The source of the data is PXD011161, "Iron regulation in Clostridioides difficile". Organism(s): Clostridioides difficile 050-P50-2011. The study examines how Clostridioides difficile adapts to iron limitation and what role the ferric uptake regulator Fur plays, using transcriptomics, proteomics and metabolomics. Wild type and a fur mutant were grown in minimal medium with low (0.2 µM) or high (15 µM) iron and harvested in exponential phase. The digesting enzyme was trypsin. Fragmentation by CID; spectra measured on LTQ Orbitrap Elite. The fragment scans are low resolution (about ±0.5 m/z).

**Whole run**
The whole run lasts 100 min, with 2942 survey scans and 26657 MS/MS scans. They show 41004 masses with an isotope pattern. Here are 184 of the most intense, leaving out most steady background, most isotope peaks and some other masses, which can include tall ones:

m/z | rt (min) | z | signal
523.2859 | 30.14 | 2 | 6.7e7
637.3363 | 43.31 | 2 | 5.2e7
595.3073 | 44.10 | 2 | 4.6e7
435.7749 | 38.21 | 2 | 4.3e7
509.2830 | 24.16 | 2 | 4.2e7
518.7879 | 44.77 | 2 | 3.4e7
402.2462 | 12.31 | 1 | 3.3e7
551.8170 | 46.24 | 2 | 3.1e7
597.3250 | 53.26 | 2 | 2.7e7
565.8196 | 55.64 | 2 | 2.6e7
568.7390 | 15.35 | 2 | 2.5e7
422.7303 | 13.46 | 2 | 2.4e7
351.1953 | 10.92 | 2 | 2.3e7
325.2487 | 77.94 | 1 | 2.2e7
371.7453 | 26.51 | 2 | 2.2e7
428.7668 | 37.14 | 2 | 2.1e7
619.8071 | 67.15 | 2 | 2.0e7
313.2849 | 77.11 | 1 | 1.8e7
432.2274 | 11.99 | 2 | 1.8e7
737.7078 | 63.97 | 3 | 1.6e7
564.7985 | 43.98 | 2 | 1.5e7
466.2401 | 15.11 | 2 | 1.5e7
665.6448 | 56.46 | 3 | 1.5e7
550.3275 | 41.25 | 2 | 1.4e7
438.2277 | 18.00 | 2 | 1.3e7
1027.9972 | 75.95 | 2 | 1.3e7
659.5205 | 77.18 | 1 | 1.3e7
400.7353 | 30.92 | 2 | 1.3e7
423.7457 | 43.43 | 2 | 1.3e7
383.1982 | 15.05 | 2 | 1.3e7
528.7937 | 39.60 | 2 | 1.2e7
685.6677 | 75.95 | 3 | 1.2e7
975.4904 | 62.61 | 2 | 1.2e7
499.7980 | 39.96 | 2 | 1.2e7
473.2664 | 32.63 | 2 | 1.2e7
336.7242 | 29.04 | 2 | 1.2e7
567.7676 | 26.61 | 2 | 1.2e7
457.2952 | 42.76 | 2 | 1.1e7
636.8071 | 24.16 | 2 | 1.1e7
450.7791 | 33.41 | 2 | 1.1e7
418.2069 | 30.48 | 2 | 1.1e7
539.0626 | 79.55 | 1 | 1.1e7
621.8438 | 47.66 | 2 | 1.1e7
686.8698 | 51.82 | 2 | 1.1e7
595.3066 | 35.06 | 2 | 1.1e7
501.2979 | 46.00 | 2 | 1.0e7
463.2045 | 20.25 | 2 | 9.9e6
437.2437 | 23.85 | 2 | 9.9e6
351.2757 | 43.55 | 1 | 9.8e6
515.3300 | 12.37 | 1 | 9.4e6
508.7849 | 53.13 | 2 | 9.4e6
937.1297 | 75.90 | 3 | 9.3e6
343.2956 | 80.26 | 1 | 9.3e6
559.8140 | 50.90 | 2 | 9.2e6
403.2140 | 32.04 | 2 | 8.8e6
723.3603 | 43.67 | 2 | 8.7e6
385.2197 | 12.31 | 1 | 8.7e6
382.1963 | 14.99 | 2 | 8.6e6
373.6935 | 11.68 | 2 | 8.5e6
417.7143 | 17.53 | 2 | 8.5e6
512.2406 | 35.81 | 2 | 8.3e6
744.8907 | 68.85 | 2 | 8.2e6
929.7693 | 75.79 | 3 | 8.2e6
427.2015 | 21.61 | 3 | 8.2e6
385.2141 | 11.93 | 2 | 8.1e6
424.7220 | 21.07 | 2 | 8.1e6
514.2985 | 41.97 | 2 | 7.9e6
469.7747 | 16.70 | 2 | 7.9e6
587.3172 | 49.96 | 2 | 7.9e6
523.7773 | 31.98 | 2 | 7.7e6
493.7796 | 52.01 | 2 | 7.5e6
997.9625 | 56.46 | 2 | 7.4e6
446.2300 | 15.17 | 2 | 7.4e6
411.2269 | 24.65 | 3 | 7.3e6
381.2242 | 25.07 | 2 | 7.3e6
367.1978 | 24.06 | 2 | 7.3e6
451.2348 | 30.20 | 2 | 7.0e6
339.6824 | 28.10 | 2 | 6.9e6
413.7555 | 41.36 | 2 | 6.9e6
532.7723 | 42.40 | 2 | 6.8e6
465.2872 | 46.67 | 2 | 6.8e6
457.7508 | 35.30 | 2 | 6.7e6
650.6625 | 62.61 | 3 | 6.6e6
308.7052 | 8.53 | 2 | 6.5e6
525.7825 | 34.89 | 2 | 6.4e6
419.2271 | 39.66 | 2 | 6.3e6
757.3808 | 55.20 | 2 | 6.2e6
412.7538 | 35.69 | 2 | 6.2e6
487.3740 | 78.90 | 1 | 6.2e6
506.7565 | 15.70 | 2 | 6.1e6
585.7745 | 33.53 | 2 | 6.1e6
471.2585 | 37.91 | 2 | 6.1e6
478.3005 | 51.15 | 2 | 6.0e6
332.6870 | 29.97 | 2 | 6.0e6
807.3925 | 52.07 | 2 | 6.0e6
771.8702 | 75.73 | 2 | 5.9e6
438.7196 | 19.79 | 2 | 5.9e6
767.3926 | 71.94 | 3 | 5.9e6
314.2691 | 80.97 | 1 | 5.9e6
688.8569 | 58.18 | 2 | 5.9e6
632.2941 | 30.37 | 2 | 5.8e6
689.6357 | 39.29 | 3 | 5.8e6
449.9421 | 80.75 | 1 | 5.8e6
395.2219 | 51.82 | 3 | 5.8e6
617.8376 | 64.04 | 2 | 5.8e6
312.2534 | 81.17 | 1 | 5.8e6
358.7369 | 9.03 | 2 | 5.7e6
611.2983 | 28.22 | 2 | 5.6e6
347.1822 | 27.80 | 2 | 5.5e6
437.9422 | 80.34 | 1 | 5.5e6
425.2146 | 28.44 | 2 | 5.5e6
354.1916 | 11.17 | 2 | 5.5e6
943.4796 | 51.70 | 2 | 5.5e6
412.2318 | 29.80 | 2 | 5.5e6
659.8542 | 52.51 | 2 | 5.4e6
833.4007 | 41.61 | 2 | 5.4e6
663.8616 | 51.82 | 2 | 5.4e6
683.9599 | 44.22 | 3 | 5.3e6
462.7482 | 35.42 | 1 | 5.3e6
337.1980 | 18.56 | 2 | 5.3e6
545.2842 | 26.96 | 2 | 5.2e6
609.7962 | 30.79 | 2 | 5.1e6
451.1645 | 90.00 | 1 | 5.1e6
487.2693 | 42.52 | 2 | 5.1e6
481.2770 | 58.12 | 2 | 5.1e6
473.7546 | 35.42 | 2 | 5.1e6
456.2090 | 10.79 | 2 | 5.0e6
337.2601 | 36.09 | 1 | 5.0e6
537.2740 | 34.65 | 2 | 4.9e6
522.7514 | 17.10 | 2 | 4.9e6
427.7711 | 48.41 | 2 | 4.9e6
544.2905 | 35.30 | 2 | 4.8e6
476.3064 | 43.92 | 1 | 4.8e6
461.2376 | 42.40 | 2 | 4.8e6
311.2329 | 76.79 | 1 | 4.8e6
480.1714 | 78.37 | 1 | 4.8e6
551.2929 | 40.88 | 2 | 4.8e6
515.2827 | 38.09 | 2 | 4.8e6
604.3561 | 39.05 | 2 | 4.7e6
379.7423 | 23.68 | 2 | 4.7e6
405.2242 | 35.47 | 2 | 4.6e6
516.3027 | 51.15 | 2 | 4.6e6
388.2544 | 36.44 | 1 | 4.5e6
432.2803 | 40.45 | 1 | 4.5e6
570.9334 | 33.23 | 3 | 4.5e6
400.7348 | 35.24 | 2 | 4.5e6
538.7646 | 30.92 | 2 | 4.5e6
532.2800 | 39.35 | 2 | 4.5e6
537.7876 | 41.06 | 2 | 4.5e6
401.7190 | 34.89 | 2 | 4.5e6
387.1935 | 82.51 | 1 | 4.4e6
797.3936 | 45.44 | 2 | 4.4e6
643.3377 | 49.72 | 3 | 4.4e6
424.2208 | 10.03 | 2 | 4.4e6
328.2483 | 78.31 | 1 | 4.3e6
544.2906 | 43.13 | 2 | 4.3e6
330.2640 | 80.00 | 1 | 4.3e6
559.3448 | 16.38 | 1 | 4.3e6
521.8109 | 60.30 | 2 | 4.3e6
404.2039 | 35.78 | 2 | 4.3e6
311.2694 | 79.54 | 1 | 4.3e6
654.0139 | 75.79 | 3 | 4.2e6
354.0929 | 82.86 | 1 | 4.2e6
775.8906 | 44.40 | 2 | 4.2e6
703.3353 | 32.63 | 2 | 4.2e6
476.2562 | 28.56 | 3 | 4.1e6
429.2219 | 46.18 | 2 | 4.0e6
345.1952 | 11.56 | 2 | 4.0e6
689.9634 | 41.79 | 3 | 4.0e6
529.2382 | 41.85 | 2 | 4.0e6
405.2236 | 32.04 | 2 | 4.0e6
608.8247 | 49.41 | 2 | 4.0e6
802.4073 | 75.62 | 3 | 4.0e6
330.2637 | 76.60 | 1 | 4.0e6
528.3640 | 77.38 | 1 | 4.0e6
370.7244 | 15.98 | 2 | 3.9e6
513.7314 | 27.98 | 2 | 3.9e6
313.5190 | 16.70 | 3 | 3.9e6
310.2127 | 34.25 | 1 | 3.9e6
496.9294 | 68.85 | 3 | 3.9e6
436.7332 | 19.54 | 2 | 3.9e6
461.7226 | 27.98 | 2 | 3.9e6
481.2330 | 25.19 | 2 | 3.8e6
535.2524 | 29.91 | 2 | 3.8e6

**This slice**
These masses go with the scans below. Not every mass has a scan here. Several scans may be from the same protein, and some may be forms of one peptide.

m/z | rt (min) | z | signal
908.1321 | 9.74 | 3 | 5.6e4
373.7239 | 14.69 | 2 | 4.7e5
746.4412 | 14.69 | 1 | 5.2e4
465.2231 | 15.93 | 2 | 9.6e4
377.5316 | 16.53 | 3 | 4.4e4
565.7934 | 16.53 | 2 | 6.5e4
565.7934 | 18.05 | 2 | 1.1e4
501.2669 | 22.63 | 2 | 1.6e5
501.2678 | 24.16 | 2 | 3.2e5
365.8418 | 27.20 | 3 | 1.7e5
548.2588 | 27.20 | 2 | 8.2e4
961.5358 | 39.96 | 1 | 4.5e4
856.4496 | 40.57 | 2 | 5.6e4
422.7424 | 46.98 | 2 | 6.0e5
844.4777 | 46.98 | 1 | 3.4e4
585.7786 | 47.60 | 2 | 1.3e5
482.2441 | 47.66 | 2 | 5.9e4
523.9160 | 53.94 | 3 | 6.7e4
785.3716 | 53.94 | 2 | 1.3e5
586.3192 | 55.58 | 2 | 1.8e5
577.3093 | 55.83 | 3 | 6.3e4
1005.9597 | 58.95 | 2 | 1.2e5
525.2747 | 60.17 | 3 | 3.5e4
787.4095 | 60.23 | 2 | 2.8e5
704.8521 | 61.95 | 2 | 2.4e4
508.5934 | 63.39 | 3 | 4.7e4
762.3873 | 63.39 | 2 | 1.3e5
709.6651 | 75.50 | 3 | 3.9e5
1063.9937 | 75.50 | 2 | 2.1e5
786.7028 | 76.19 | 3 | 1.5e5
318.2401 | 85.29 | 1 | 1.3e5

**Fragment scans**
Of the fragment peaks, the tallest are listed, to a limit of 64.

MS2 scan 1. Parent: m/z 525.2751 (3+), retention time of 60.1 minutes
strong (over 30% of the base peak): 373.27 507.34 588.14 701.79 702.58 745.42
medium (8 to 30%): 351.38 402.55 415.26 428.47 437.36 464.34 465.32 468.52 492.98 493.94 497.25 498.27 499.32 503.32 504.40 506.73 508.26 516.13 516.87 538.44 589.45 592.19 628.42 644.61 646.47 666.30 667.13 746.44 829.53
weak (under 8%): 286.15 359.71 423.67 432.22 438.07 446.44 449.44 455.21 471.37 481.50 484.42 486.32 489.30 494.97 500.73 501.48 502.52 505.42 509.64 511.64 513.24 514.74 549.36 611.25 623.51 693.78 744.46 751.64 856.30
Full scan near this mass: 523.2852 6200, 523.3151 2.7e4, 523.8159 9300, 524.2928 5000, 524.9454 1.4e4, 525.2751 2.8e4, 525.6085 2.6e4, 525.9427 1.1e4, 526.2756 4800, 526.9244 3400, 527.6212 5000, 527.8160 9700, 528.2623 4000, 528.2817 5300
ID: YDLPVIQPVDETGK
Estimated probability: 0.90
Runners-up: none
From: Isoleucine--tRNA ligase (ileS, Q182V2)
What each peak is:
y7^2	373.27
b7^2	415.26
y8^2	437.36
b4-H2O	471.37
b4	489.30
b9-H2O^2	504.40
y5	549.36
b5	588.14
y11^2	592.19
y7	745.42
y7 iso1	746.44
b7	829.53

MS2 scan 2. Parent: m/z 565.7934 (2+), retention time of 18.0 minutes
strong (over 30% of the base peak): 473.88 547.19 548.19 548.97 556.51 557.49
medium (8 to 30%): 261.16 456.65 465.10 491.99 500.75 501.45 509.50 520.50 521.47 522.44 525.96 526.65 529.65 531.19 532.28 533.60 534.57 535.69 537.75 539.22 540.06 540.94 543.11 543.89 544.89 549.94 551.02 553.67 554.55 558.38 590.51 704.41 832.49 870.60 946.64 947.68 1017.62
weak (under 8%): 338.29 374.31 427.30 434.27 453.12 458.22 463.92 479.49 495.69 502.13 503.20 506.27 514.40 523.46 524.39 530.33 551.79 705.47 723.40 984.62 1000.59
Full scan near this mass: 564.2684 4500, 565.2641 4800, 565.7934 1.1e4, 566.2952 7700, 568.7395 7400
ID: IANQNSELNK
Estimated probability: 0.99
Runners-up: none
From: Flagellar hook-length control protein FliK (PDLFYP43_00200, A0A6N3FL28)
What each peak is:
y2	261.16
y3	374.31
b4	427.30
y8^2	473.88
y9^2	509.50
p-H2O^2	556.51
y5	590.51
y6	704.41
y6 iso1	705.47
y7	832.49
b8	870.60
y8	946.64
y8 iso1	947.68
b9	984.62
y9-NH3	1000.59
y9	1017.62

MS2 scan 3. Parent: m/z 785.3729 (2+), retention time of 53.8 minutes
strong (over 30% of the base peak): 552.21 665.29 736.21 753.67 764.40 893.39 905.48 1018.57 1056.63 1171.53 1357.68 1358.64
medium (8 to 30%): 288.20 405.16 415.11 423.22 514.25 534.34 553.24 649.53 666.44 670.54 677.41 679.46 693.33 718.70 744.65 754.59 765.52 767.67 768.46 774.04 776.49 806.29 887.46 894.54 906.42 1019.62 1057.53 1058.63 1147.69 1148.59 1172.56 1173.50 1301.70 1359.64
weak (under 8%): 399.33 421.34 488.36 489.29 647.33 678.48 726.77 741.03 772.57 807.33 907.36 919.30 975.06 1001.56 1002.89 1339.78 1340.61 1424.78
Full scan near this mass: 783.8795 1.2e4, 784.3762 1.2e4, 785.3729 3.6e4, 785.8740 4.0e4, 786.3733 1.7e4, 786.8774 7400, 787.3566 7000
ID: VLGEDYEVLEEM(ox)K
Estimated probability: 0.99
Runners-up: none
From: Isoleucine--tRNA ligase (ileS, Q182V2)
What each peak is:
b4	399.33
y3-H2O	405.16
y3	423.22
b5	514.25
y4-H2O	534.34
y4	552.21
y4 iso1	553.24
y5-H2O	647.33
y5	665.29
y5 iso1	666.44
y11-H2O^2	670.54
b6	677.41
b6 iso1	678.48
y11^2	679.46
y12-H2O^2	726.77
y12^2	736.21
y6	764.40
y6 iso1	765.52
p-H2O^2	776.49
b7	806.29
b7 iso1	807.33
b8-H2O	887.46
y7	893.39
y7 iso1	894.54
b8	905.48
b8 iso1	906.42
b9-NH3	1001.56
b9	1018.57
b9 iso1	1019.62
y8	1056.63
y8 iso1	1057.53
b10	1147.69
b10 iso1	1148.59
y9	1171.53
y9 iso1	1172.56
y11-NH3	1340.61
y11	1357.68
y11 iso1	1358.64

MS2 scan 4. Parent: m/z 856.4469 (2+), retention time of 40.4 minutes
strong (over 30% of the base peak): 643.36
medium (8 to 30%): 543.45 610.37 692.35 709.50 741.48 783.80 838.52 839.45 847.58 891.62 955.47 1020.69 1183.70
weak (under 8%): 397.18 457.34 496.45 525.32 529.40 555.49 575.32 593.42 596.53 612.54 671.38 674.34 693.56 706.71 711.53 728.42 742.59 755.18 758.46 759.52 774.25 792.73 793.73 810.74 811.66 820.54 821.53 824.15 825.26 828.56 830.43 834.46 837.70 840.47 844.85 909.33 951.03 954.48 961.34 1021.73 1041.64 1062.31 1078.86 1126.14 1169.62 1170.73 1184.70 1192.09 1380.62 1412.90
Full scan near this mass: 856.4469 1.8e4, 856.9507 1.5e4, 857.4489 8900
ID: KGDEVYYVSKPLADK
Estimated probability: 0.99
Runners-up: none
From: Isoleucine--tRNA ligase (ileS, Q182V2)
What each peak is:
y5-H2O	525.32
b5	529.40
y5	543.45
y6	671.38
b6-H2O	674.34
b6	692.35
y7-NH3	741.48
y7-NH3 iso1	742.59
y7	758.46
b7-NH3	838.52
p-H2O^2	847.58
b8	954.48
y9	1020.69
y9 iso1	1021.73
b9	1041.64
b10	1169.62
b10 iso1	1170.73
y10	1183.70
y10 iso1	1184.70

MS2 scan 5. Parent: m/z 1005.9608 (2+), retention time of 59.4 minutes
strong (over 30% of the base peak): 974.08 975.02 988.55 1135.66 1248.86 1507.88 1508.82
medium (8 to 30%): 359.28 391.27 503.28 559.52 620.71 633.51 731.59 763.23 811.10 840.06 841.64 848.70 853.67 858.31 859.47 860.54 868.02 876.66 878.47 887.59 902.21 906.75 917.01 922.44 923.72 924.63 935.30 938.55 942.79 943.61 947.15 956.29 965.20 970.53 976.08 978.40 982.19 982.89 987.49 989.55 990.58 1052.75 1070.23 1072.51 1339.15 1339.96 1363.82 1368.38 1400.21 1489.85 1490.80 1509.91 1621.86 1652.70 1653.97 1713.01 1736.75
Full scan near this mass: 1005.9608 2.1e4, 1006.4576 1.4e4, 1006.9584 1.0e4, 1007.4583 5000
ID: none found

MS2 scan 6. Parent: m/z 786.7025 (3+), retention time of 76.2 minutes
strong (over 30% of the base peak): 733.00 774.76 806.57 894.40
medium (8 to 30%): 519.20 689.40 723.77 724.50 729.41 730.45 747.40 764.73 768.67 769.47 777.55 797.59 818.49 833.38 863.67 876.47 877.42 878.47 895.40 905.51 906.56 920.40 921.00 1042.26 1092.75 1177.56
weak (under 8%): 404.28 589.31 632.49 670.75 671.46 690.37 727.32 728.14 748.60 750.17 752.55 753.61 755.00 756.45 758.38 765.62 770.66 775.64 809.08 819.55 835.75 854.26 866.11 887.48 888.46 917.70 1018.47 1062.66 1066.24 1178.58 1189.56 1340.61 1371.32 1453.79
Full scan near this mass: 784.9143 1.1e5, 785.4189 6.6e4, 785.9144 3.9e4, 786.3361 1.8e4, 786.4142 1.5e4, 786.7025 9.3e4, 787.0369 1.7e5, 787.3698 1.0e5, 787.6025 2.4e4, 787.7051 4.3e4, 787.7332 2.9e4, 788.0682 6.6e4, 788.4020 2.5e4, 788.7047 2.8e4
ID: ENFDQLFPADYISEGIDQTR
Estimated probability: 0.99
Runners-up: none
From: Isoleucine--tRNA ligase (ileS, Q182V2)
What each peak is:
y3	404.28
y4	519.20
b10^2	589.31
y5	632.49
b11^2	670.75
y6	689.40
y6 iso1	690.37
b12^2	727.32
b6-H2O	729.41
y13^2	733.00
b6	747.40
y14-H2O^2	797.59
y14^2	806.57
y7	818.49
y7 iso1	819.55
b7-H2O	876.47
b7-NH3	877.42
b7-NH3 iso1	878.47
y8-H2O	887.48
b7	894.40
b7 iso1	895.40
y8	905.51
y8 iso1	906.56
b16^2	920.40
y9	1018.47
b18^2	1042.26
b9	1062.66
b19^2	1092.75
b10	1177.56
b10 iso1	1178.58
b11	1340.61
b12	1453.79

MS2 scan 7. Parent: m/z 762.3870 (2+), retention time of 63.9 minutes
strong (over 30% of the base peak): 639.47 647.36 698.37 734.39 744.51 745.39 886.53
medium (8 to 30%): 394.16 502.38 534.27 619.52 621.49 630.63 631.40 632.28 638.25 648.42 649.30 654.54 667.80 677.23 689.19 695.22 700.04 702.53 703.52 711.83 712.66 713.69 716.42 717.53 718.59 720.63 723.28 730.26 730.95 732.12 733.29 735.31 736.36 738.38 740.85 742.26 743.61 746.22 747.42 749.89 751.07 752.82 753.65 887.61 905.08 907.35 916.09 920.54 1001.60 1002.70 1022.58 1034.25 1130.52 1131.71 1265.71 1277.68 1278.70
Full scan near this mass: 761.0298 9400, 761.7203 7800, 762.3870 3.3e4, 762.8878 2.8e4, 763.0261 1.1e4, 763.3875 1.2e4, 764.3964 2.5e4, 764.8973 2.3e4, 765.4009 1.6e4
ID: FVM(ox)EDGLDVEIIK
Estimated probability: 0.99
Runners-up: none
From: Isoleucine--tRNA ligase (ileS, Q182V2)
What each peak is:
b3	394.16
y4	502.38
b5	638.25
y11^2	639.47
b6-H2O	677.23
b6	695.22
y6	716.42
y8	886.53
y8 iso1	887.61
y9	1001.60
y9 iso1	1002.70
b9	1022.58
y10	1130.52
y10 iso1	1131.71
y11	1277.68

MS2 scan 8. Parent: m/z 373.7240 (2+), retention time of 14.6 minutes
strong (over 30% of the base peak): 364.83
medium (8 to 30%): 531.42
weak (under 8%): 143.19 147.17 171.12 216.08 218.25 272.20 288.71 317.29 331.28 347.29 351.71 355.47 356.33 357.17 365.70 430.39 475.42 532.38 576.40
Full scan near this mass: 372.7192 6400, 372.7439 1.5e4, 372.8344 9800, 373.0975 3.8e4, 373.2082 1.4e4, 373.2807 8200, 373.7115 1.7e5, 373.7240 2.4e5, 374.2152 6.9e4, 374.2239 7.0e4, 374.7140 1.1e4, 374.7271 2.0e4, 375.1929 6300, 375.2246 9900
ID: TNTVIAK
Estimated probability: 0.99
Runners-up: none
From: Isoleucine--tRNA ligase (ileS, Q182V2)
What each peak is:
y1	147.17
b2	216.08
y2	218.25
y3	331.28
p-H2O^2	364.83
y4	430.39
y5	531.42
y5 iso1	532.38

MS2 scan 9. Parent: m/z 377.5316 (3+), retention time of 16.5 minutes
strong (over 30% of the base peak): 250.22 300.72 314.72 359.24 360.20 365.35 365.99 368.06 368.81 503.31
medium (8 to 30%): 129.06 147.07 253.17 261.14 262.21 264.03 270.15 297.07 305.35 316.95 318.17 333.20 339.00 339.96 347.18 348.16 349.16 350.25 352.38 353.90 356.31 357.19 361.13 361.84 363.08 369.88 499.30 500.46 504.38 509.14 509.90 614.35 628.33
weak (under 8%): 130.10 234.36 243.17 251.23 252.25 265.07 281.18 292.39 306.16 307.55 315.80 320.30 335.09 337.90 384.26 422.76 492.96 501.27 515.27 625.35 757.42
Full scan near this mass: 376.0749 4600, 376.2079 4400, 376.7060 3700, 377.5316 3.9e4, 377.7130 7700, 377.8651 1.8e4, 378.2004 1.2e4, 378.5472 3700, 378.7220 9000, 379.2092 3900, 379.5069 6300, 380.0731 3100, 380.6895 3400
ID: IANQNSELNK
Estimated probability: 0.90
Runners-up: none
From: Flagellar hook-length control protein FliK (PDLFYP43_00200, A0A6N3FL28)
What each peak is:
y1-H2O	129.06
y1	147.07
y4^2	252.25
y2	261.14
b3-H2O	281.18
b6^2	314.72
y3-H2O	356.31
b9^2	492.96
y4	503.31
y4 iso1	504.38
y9^2	509.14
b6	628.33
b7	757.42

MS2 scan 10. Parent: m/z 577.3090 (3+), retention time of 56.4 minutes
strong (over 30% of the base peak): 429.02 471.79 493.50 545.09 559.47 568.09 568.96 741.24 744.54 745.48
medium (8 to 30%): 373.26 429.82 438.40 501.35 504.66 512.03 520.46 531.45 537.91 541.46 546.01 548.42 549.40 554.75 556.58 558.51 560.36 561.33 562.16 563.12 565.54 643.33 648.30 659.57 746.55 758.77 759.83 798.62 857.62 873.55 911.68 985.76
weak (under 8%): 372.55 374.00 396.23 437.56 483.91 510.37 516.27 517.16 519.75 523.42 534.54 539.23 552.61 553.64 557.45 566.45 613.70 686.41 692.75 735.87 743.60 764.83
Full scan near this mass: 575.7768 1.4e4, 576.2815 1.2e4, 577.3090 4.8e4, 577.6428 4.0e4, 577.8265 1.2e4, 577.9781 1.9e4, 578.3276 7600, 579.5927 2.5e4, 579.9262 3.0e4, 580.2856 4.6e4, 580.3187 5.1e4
Against scan 1, this peptide measures about 156.10 Da heavier. The peaks in common include that scan's y5, y7, y7^2 and y8^2. Moved by the same mass, divided by the ion's charge: that scan's b5 to 744.54 (b6 here), b7 to 985.76 (b8 here), b7^2 to 493.50 (b8^2 here).
ID: RYDLPVIQPVDETGK
Estimated probability: 0.75
Runners-up: none
From: Isoleucine--tRNA ligase (ileS, Q182V2), if the peptide is right
What each peak is:
y7^2	373.26
y8^2	437.56
b8^2	493.50
b4-NH3 or y5-H2O	531.45
b4	548.42
y5	549.40
y6 or y12^2	648.30
b6	744.54
y7	745.48
y7 iso1	746.55
b7	857.62
y8	873.55
b8	985.76

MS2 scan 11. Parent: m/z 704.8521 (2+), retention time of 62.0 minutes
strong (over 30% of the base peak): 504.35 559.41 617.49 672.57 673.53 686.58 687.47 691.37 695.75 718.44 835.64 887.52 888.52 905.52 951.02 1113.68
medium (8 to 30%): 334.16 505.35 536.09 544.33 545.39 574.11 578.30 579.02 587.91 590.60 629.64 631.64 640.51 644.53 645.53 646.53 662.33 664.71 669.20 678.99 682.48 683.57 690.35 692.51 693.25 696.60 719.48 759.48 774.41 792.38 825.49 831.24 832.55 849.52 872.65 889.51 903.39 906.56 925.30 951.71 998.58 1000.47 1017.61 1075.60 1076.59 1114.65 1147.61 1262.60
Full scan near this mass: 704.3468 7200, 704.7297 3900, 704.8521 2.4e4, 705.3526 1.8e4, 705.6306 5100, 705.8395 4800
ID: FDEEGITIPYPK
Estimated probability: 0.99
Runners-up: none
From: Mechanosensitive ion channel (KRQ00_001115, A0A9P3TV64)
What each peak is:
y4	504.35
y4 iso1	505.35
y10^2	574.11
b5	578.30
y5	617.49
y11^2	631.64
b6	691.37
p-H2O^2	695.75
y6	718.44
y6 iso1	719.48
b7-H2O	774.41
b7	792.38
b8-H2O	887.52
y8	888.52
y8 iso1	889.51
b8	905.52
b8 iso1	906.56
y9	1017.61
b10-H2O	1147.61
b11	1262.60

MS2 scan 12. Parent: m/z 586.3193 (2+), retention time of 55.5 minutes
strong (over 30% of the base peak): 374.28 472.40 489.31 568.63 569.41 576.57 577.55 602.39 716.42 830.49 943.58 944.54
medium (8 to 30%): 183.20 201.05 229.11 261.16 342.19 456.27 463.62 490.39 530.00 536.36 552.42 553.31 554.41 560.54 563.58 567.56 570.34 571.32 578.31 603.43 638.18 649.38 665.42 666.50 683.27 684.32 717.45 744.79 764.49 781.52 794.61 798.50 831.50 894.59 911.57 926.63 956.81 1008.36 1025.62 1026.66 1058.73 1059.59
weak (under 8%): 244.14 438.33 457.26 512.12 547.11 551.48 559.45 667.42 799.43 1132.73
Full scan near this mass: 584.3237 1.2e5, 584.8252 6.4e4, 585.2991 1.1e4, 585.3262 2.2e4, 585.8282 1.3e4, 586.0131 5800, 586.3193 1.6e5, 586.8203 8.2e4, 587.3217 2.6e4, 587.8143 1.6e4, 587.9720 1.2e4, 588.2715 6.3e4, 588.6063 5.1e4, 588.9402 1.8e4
ID: LDLNNLDINK
Estimated probability: 0.99
Runners-up: none
From: Mechanosensitive ion channel (KRQ00_001115, A0A9P3TV64)
What each peak is:
b2	229.11
y2-NH3	244.14
y2	261.16
b3	342.19
y3	374.28
b4-H2O	438.33
b4	456.27
y8^2	472.40
y4	489.31
y4 iso1	490.39
y9^2	530.00
b5-H2O	552.42
b5-NH3	553.31
b5-NH3 iso1	554.41
p-H2O^2	577.55
y5	602.39
y5 iso1	603.43
b6-H2O	665.42
b6	683.27
b6 iso1	684.32
y6	716.42
y6 iso1	717.45
b7	798.50
b7 iso1	799.43
y7	830.49
y7 iso1	831.50
b8-NH3	894.59
b8	911.57
y8	943.58
y8 iso1	944.54
b9	1025.62
b9 iso1	1026.66
y9	1058.73
y9 iso1	1059.59

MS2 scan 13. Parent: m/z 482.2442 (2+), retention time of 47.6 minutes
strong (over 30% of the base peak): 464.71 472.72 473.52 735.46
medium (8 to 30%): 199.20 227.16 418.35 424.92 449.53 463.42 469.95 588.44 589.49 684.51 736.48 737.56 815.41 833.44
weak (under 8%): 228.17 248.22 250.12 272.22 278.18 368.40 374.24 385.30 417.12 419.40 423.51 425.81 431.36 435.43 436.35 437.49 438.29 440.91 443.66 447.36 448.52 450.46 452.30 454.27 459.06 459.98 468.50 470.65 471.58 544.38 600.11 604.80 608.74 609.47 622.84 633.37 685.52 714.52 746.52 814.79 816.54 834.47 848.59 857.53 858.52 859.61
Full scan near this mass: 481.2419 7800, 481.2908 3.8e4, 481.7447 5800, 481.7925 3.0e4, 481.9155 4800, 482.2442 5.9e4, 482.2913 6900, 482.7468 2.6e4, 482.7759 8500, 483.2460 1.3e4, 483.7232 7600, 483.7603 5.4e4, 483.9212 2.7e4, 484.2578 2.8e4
ID: unidentified

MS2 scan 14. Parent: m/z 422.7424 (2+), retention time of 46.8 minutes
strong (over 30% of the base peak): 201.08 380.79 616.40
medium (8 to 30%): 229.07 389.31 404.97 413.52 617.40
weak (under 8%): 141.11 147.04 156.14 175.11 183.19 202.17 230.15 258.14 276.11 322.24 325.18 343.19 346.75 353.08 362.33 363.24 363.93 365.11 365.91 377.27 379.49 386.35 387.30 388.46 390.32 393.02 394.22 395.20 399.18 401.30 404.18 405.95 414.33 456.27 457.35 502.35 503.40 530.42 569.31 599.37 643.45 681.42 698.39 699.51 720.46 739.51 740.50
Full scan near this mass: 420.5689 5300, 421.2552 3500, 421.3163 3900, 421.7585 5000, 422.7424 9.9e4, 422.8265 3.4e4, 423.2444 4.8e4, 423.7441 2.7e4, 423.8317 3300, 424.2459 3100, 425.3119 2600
ID: DINILEK
Estimated probability: 0.98
Runners-up: none
From: Isoleucine--tRNA ligase (ileS, Q182V2)
What each peak is:
y1	147.04
a2	201.08
b2	229.07
y2	276.11
b3	343.19
y3	389.31
y3 iso1	390.32
p-H2O^2	413.52
b4	456.27
b4 iso1	457.35
y4	502.35
y4 iso1	503.40
b5	569.31
y5	616.40
y5 iso1	617.40
b6	698.39
b6 iso1	699.51

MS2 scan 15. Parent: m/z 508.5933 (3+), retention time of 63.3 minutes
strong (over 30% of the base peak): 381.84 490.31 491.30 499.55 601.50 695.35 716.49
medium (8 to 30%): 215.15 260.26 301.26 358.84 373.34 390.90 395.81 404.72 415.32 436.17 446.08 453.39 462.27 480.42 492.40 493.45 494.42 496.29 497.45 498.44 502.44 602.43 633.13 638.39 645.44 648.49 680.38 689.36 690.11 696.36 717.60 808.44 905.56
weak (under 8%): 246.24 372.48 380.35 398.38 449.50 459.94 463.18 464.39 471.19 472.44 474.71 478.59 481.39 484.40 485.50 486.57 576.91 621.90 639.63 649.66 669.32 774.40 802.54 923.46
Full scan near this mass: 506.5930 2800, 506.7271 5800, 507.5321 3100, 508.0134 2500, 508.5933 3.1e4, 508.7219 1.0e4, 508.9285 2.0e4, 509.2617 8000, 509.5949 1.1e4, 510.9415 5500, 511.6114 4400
The same neutral mass as scan 7, at another charge. The peaks in common include that scan's b5, b6, y4 and y6.
ID: FVM(ox)EDGLDVEIIK
Estimated probability: 0.99
Runners-up: none
From: Isoleucine--tRNA ligase (ileS, Q182V2)
What each peak is:
y2	260.26
y5^2	301.26
y6^2	358.84
y3	373.34
b7-H2O^2	395.81
b7^2	404.72
y7^2	415.32
b8-H2O^2	453.39
b8^2	462.27
y4-H2O	484.40
y4	502.44
y5	601.50
y5 iso1	602.43
b11^2	633.13
b5	638.39
b6	695.35
b6 iso1	696.36
y6	716.49
y6 iso1	717.60
b7	808.44
b8	923.46

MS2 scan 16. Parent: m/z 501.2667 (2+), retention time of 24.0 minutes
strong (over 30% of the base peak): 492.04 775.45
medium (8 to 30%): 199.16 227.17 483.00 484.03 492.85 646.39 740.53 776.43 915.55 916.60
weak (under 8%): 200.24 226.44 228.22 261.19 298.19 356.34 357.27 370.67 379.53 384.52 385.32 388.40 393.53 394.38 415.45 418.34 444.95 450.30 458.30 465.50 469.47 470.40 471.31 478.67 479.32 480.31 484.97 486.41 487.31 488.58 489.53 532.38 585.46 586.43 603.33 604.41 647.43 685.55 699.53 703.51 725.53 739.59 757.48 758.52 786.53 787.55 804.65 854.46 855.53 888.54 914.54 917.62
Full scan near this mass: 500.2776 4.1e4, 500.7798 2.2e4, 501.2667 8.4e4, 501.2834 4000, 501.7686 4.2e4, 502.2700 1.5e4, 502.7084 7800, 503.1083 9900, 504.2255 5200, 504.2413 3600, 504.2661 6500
ID: LIENNN(deam)GVK
Estimated probability: 0.80
Runners-up: LIENN(deam)NGVK (0.15)
Too few site-determining ions to place the modification firmly.
From: Isoleucine--tRNA ligase (ileS, Q182V2)
What each peak is, assuming the first:
a2	199.16
b2	227.17
b3	356.34
y7^2	388.40
y4	418.34
y8^2	444.95
p-H2O^2	492.04
y5	532.38
y6	646.39
y6 iso1	647.43
b6	699.53
y7-H2O	757.48
y7	775.45
y7 iso1	776.43
b8	855.53
y8	888.54

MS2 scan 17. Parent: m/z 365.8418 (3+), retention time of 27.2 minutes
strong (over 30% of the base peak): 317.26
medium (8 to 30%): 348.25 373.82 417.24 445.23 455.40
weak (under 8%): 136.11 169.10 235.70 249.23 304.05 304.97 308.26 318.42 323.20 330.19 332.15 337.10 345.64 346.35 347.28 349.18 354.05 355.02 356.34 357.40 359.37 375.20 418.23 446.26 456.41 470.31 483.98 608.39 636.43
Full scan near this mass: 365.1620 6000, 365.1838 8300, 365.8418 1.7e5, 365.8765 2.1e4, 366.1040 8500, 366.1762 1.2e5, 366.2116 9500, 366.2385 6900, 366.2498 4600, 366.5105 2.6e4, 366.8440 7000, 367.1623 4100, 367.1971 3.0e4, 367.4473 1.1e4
ID: EGYIYEGHK
Estimated probability: 0.99
Runners-up: none
From: Isoleucine--tRNA ligase (ileS, Q182V2)
What each peak is:
b2-H2O	169.10
y4^2	235.70
y5^2	317.26
b3-H2O	332.15
y6^2	373.82
b4-H2O	445.23
b4-H2O iso1	446.26
y7^2	455.40
y8^2	483.98

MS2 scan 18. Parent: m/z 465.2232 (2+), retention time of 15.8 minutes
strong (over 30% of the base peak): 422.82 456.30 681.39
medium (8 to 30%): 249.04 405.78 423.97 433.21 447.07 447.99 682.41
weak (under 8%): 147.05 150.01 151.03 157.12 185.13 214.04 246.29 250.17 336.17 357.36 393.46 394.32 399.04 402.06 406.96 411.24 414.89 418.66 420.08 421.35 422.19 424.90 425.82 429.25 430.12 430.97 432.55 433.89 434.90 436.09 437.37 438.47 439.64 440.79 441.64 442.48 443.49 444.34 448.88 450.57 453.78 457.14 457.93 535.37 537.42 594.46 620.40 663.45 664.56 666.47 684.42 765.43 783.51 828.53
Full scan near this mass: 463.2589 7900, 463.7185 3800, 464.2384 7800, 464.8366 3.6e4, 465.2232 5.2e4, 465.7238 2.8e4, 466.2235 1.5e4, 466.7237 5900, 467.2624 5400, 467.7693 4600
ID: TM(ox)SGYQVK
Estimated probability: 0.99
Runners-up: none
From: Isoleucine--tRNA ligase (ileS, Q182V2)
What each peak is:
y2	246.29
b2	249.04
b3	336.17
y7-H2O^2	405.78
y7^2	414.89
p-H2O^2	456.30
y5	594.46
y6-H2O	663.45
y6-H2O iso1	664.56
y6	681.39
y6 iso1	682.41
b7	783.51

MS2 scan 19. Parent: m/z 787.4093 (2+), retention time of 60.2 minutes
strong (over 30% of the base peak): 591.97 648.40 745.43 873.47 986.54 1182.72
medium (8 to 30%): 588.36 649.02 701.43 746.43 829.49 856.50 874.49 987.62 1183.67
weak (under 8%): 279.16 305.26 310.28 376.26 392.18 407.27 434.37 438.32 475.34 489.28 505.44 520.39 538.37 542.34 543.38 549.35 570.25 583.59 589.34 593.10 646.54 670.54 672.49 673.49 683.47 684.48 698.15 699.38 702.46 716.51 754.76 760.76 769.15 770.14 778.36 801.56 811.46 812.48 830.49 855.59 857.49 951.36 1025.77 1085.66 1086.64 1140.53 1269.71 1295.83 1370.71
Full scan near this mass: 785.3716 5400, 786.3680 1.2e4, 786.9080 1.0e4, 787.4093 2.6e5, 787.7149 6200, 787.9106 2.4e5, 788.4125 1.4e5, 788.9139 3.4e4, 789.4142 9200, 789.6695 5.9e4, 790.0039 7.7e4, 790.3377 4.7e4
The same neutral mass as scan 1, in a different charge state and at about the same time. The peaks in common include that scan's b4, b5, b7, y5, y7 and y11^2.
ID: YDLPVIQPVDETGK
Estimated probability: 0.99
Runners-up: none
From: Isoleucine--tRNA ligase (ileS, Q182V2)
What each peak is:
b2	279.16
y3	305.26
b3	392.18
y4	434.37
b4	489.28
y5	549.35
b5-H2O	570.25
b5	588.36
b5 iso1	589.34
y11^2	591.97
y6	648.40
a6	673.49
b6-H2O	683.47
b6-H2O iso1	684.48
b6	701.43
b6 iso1	702.46
y7	745.43
y7 iso1	746.43
a7	801.56
b7-H2O	811.46
b7	829.49
b7 iso1	830.49
y8-H2O	855.59
y8-NH3	856.50
y8-NH3 iso1	857.49
y8	873.47
y8 iso1	874.49
y9	986.54
y9 iso1	987.62
b9	1025.77
y10	1085.66
y10 iso1	1086.64
b10	1140.53
y11	1182.72
y11 iso1	1183.67
b11	1269.71
b12	1370.71

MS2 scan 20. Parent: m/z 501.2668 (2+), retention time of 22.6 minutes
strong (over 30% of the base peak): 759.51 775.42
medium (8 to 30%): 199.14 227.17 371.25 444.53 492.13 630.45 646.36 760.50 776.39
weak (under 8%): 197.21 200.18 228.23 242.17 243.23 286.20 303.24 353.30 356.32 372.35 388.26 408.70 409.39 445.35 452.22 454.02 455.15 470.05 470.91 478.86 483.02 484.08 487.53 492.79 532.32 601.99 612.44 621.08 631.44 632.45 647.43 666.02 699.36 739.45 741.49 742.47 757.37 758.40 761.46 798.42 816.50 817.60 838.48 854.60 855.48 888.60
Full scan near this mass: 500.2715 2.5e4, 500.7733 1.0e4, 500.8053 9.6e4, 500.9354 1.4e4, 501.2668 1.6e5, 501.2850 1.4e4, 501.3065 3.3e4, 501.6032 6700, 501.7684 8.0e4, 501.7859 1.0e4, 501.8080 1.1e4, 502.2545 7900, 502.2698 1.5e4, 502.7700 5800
ID: LIENNN(deam)GVK
Estimated probability: 0.80
Runners-up: LIENN(deam)NGVK (0.15)
Too few site-determining ions to place the modification firmly.
From: Isoleucine--tRNA ligase (ileS, Q182V2)
What each peak is, assuming the first:
a2	199.14
b2	227.17
y3	303.24
b3	356.32
p-H2O^2	492.13
y6	646.36
y6 iso1	647.43
y7-H2O	757.37
y7	775.42
y7 iso1	776.39
y8	888.60

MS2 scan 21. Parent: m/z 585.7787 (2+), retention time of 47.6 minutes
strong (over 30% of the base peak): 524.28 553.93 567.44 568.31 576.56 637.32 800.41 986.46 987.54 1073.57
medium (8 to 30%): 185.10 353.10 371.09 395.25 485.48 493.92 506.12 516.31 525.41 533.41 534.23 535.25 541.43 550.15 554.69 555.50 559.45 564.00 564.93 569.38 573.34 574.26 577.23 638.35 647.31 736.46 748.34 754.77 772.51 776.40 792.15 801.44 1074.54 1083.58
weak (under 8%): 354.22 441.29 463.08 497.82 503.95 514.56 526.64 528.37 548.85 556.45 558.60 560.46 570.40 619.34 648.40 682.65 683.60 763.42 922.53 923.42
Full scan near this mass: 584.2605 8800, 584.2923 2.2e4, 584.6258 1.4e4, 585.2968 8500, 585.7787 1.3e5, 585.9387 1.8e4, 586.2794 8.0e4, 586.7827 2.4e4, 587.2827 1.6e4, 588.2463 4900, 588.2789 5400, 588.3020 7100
ID: PSWYIEM(ox)TK
Estimated probability: 0.99
Runners-up: none
From: Isoleucine--tRNA ligase (ileS, Q182V2)
What each peak is:
b2	185.10
b3-H2O	353.10
b3-H2O iso1	354.22
b3	371.09
y3	395.25
y7^2	493.92
b4-H2O	516.31
y4	524.28
y4 iso1	525.41
y8-H2O^2	528.37
b4	534.23
p-H2O^2	576.56
y5	637.32
y5 iso1	638.35
b5	647.31
b5 iso1	648.40
a6	748.34
b6	776.40
y6	800.41
y6 iso1	801.44
b7	923.42
y7	986.46
y7 iso1	987.54
y8	1073.57
y8 iso1	1074.54

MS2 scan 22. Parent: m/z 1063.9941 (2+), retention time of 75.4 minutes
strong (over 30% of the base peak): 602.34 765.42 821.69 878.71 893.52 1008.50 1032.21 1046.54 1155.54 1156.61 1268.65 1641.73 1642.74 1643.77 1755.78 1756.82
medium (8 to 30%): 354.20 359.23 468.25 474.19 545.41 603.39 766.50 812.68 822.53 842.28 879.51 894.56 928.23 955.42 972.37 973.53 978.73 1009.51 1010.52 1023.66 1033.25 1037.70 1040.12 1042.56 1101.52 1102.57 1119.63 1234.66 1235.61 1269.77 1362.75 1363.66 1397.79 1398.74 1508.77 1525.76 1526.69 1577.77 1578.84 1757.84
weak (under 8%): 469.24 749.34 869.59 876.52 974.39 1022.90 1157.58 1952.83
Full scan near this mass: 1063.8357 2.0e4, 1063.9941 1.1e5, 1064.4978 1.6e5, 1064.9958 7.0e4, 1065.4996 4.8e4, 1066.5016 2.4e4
ID: GNTVNPM(ox)ELFDQYGADALR
Estimated probability: 0.99
Runners-up: none
From: Isoleucine--tRNA ligase (ileS, Q182V2)
What each peak is:
b4-H2O	354.20
y3	359.23
b5-H2O	468.25
y4	474.19
y5	545.41
y6	602.34
y6 iso1	603.39
y7	765.42
y7 iso1	766.50
y14^2	821.69
b8-NH3	842.28
y15-H2O^2	869.59
y8-NH3	876.52
y15^2	878.71
y8	893.52
y8 iso1	894.56
y16^2	928.23
b9-NH3	955.42
b9	972.37
b9 iso1	973.53
y17^2	978.73
y9	1008.50
y9 iso1	1009.51
b10-H2O	1101.52
b10-NH3	1102.57
b10	1119.63
y10	1155.54
y10 iso1	1156.61
b11	1234.66
b11 iso1	1235.61
y11	1268.65
y11 iso1	1269.77
b12	1362.75
y12	1397.79
y12 iso1	1398.74
b13	1525.76
y14	1641.73
y14 iso1	1642.74
y15	1755.78
y15 iso1	1756.82
b18	1952.83

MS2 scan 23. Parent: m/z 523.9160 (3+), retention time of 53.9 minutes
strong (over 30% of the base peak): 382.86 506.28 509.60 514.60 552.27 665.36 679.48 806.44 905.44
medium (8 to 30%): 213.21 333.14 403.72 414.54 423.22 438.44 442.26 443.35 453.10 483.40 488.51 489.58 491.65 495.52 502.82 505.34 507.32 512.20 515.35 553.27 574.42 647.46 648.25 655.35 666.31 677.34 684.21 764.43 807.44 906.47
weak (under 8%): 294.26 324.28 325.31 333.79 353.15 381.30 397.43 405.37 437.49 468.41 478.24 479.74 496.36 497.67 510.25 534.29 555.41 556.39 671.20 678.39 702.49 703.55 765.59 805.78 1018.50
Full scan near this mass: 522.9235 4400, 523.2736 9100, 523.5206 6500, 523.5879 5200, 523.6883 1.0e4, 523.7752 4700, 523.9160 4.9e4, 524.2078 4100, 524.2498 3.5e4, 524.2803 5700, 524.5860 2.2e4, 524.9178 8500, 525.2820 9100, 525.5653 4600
Same neutral mass as scan 3, in a different charge state and at about the same time. The peaks in common include scan 3's b7, b8, b9, y3, y4, y5, y6 and y11^2.
ID: VLGEDYEVLEEM(ox)K
Estimated probability: 0.99
Runners-up: none
From: Isoleucine--tRNA ligase (ileS, Q182V2)
What each peak is:
b2	213.21
y2	294.26
b4-H2O	381.30
y6^2	382.86
b7^2	403.72
y3	423.22
y7-H2O^2	438.44
b8^2	453.10
b9^2	509.60
y4-H2O	534.29
y4	552.27
y4 iso1	553.27
b10^2	574.42
y5	665.36
y5 iso1	666.31
b6	677.34
b6 iso1	678.39
y11^2	679.48
y6	764.43
y6 iso1	765.59
b7	806.44
b7 iso1	807.44
b8	905.44
b8 iso1	906.47
b9	1018.50

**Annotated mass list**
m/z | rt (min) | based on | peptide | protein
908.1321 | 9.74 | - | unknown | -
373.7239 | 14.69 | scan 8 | TNTVIAK | ileS
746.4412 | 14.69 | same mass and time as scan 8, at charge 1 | TNTVIAK | ileS
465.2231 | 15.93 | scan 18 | TM(ox)SGYQVK | ileS
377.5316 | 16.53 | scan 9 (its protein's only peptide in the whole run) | IANQNSELNK | Flagellar hook-length control protein FliK (A0A6N3FL28) (rests on one peptide)
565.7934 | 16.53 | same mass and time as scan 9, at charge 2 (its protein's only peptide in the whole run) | IANQNSELNK | Flagellar hook-length control protein FliK (A0A6N3FL28) (rests on one peptide)
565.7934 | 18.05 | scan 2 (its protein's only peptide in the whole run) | IANQNSELNK | Flagellar hook-length control protein FliK (A0A6N3FL28) (rests on one peptide)
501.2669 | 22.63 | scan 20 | LIENNN(deam)GVK (site uncertain) | ileS
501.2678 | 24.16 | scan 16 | LIENNN(deam)GVK (site uncertain) | ileS
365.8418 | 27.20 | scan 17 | EGYIYEGHK | ileS
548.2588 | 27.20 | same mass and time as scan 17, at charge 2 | EGYIYEGHK | ileS
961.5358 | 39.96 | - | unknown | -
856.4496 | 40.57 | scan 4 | KGDEVYYVSKPLADK | ileS
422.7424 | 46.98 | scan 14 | DINILEK | ileS
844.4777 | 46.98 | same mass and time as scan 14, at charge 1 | DINILEK | ileS
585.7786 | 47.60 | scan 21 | PSWYIEM(ox)TK | ileS
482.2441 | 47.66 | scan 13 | unknown | -
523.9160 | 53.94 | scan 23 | VLGEDYEVLEEM(ox)K | ileS
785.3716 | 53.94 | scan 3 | VLGEDYEVLEEM(ox)K | ileS
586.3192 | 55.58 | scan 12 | LDLNNLDINK | Mechanosensitive ion channel (A0A9P3TV64)
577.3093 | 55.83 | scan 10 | RYDLPVIQPVDETGK (uncertain) | ileS, if the peptide is right
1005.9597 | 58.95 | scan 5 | unknown | -
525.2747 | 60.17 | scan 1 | YDLPVIQPVDETGK | ileS
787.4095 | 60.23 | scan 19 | YDLPVIQPVDETGK | ileS
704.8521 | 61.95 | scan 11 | FDEEGITIPYPK | Mechanosensitive ion channel (A0A9P3TV64)
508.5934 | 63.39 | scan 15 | FVM(ox)EDGLDVEIIK | ileS
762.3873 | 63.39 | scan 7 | FVM(ox)EDGLDVEIIK | ileS
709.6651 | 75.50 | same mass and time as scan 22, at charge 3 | GNTVNPM(ox)ELFDQYGADALR | ileS
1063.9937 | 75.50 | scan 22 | GNTVNPM(ox)ELFDQYGADALR | ileS
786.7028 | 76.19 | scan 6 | ENFDQLFPADYISEGIDQTR | ileS
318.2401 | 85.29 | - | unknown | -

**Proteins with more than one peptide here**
- Scans 1, 3, 4, 6, 7, 8, 14, 15, 16, 17, 18, 19, 20, 21, 22 and 23: 12 peptides of Isoleucine--tRNA ligase (ileS, Q182V2). These scans cover residues 25-31, 74-81, 170-178, 204-210, 249-276, 333-346, 356-368, 402-410, 415-423, 538-557 and 598-616 of its 1035 residues. Scan 10 may belong here too.
- Scans 11 and 12: 2 peptides of Mechanosensitive ion channel (KRQ00_001115, A0A9P3TV64). These scans cover residues 12-21 and 272-283 of its 294 residues.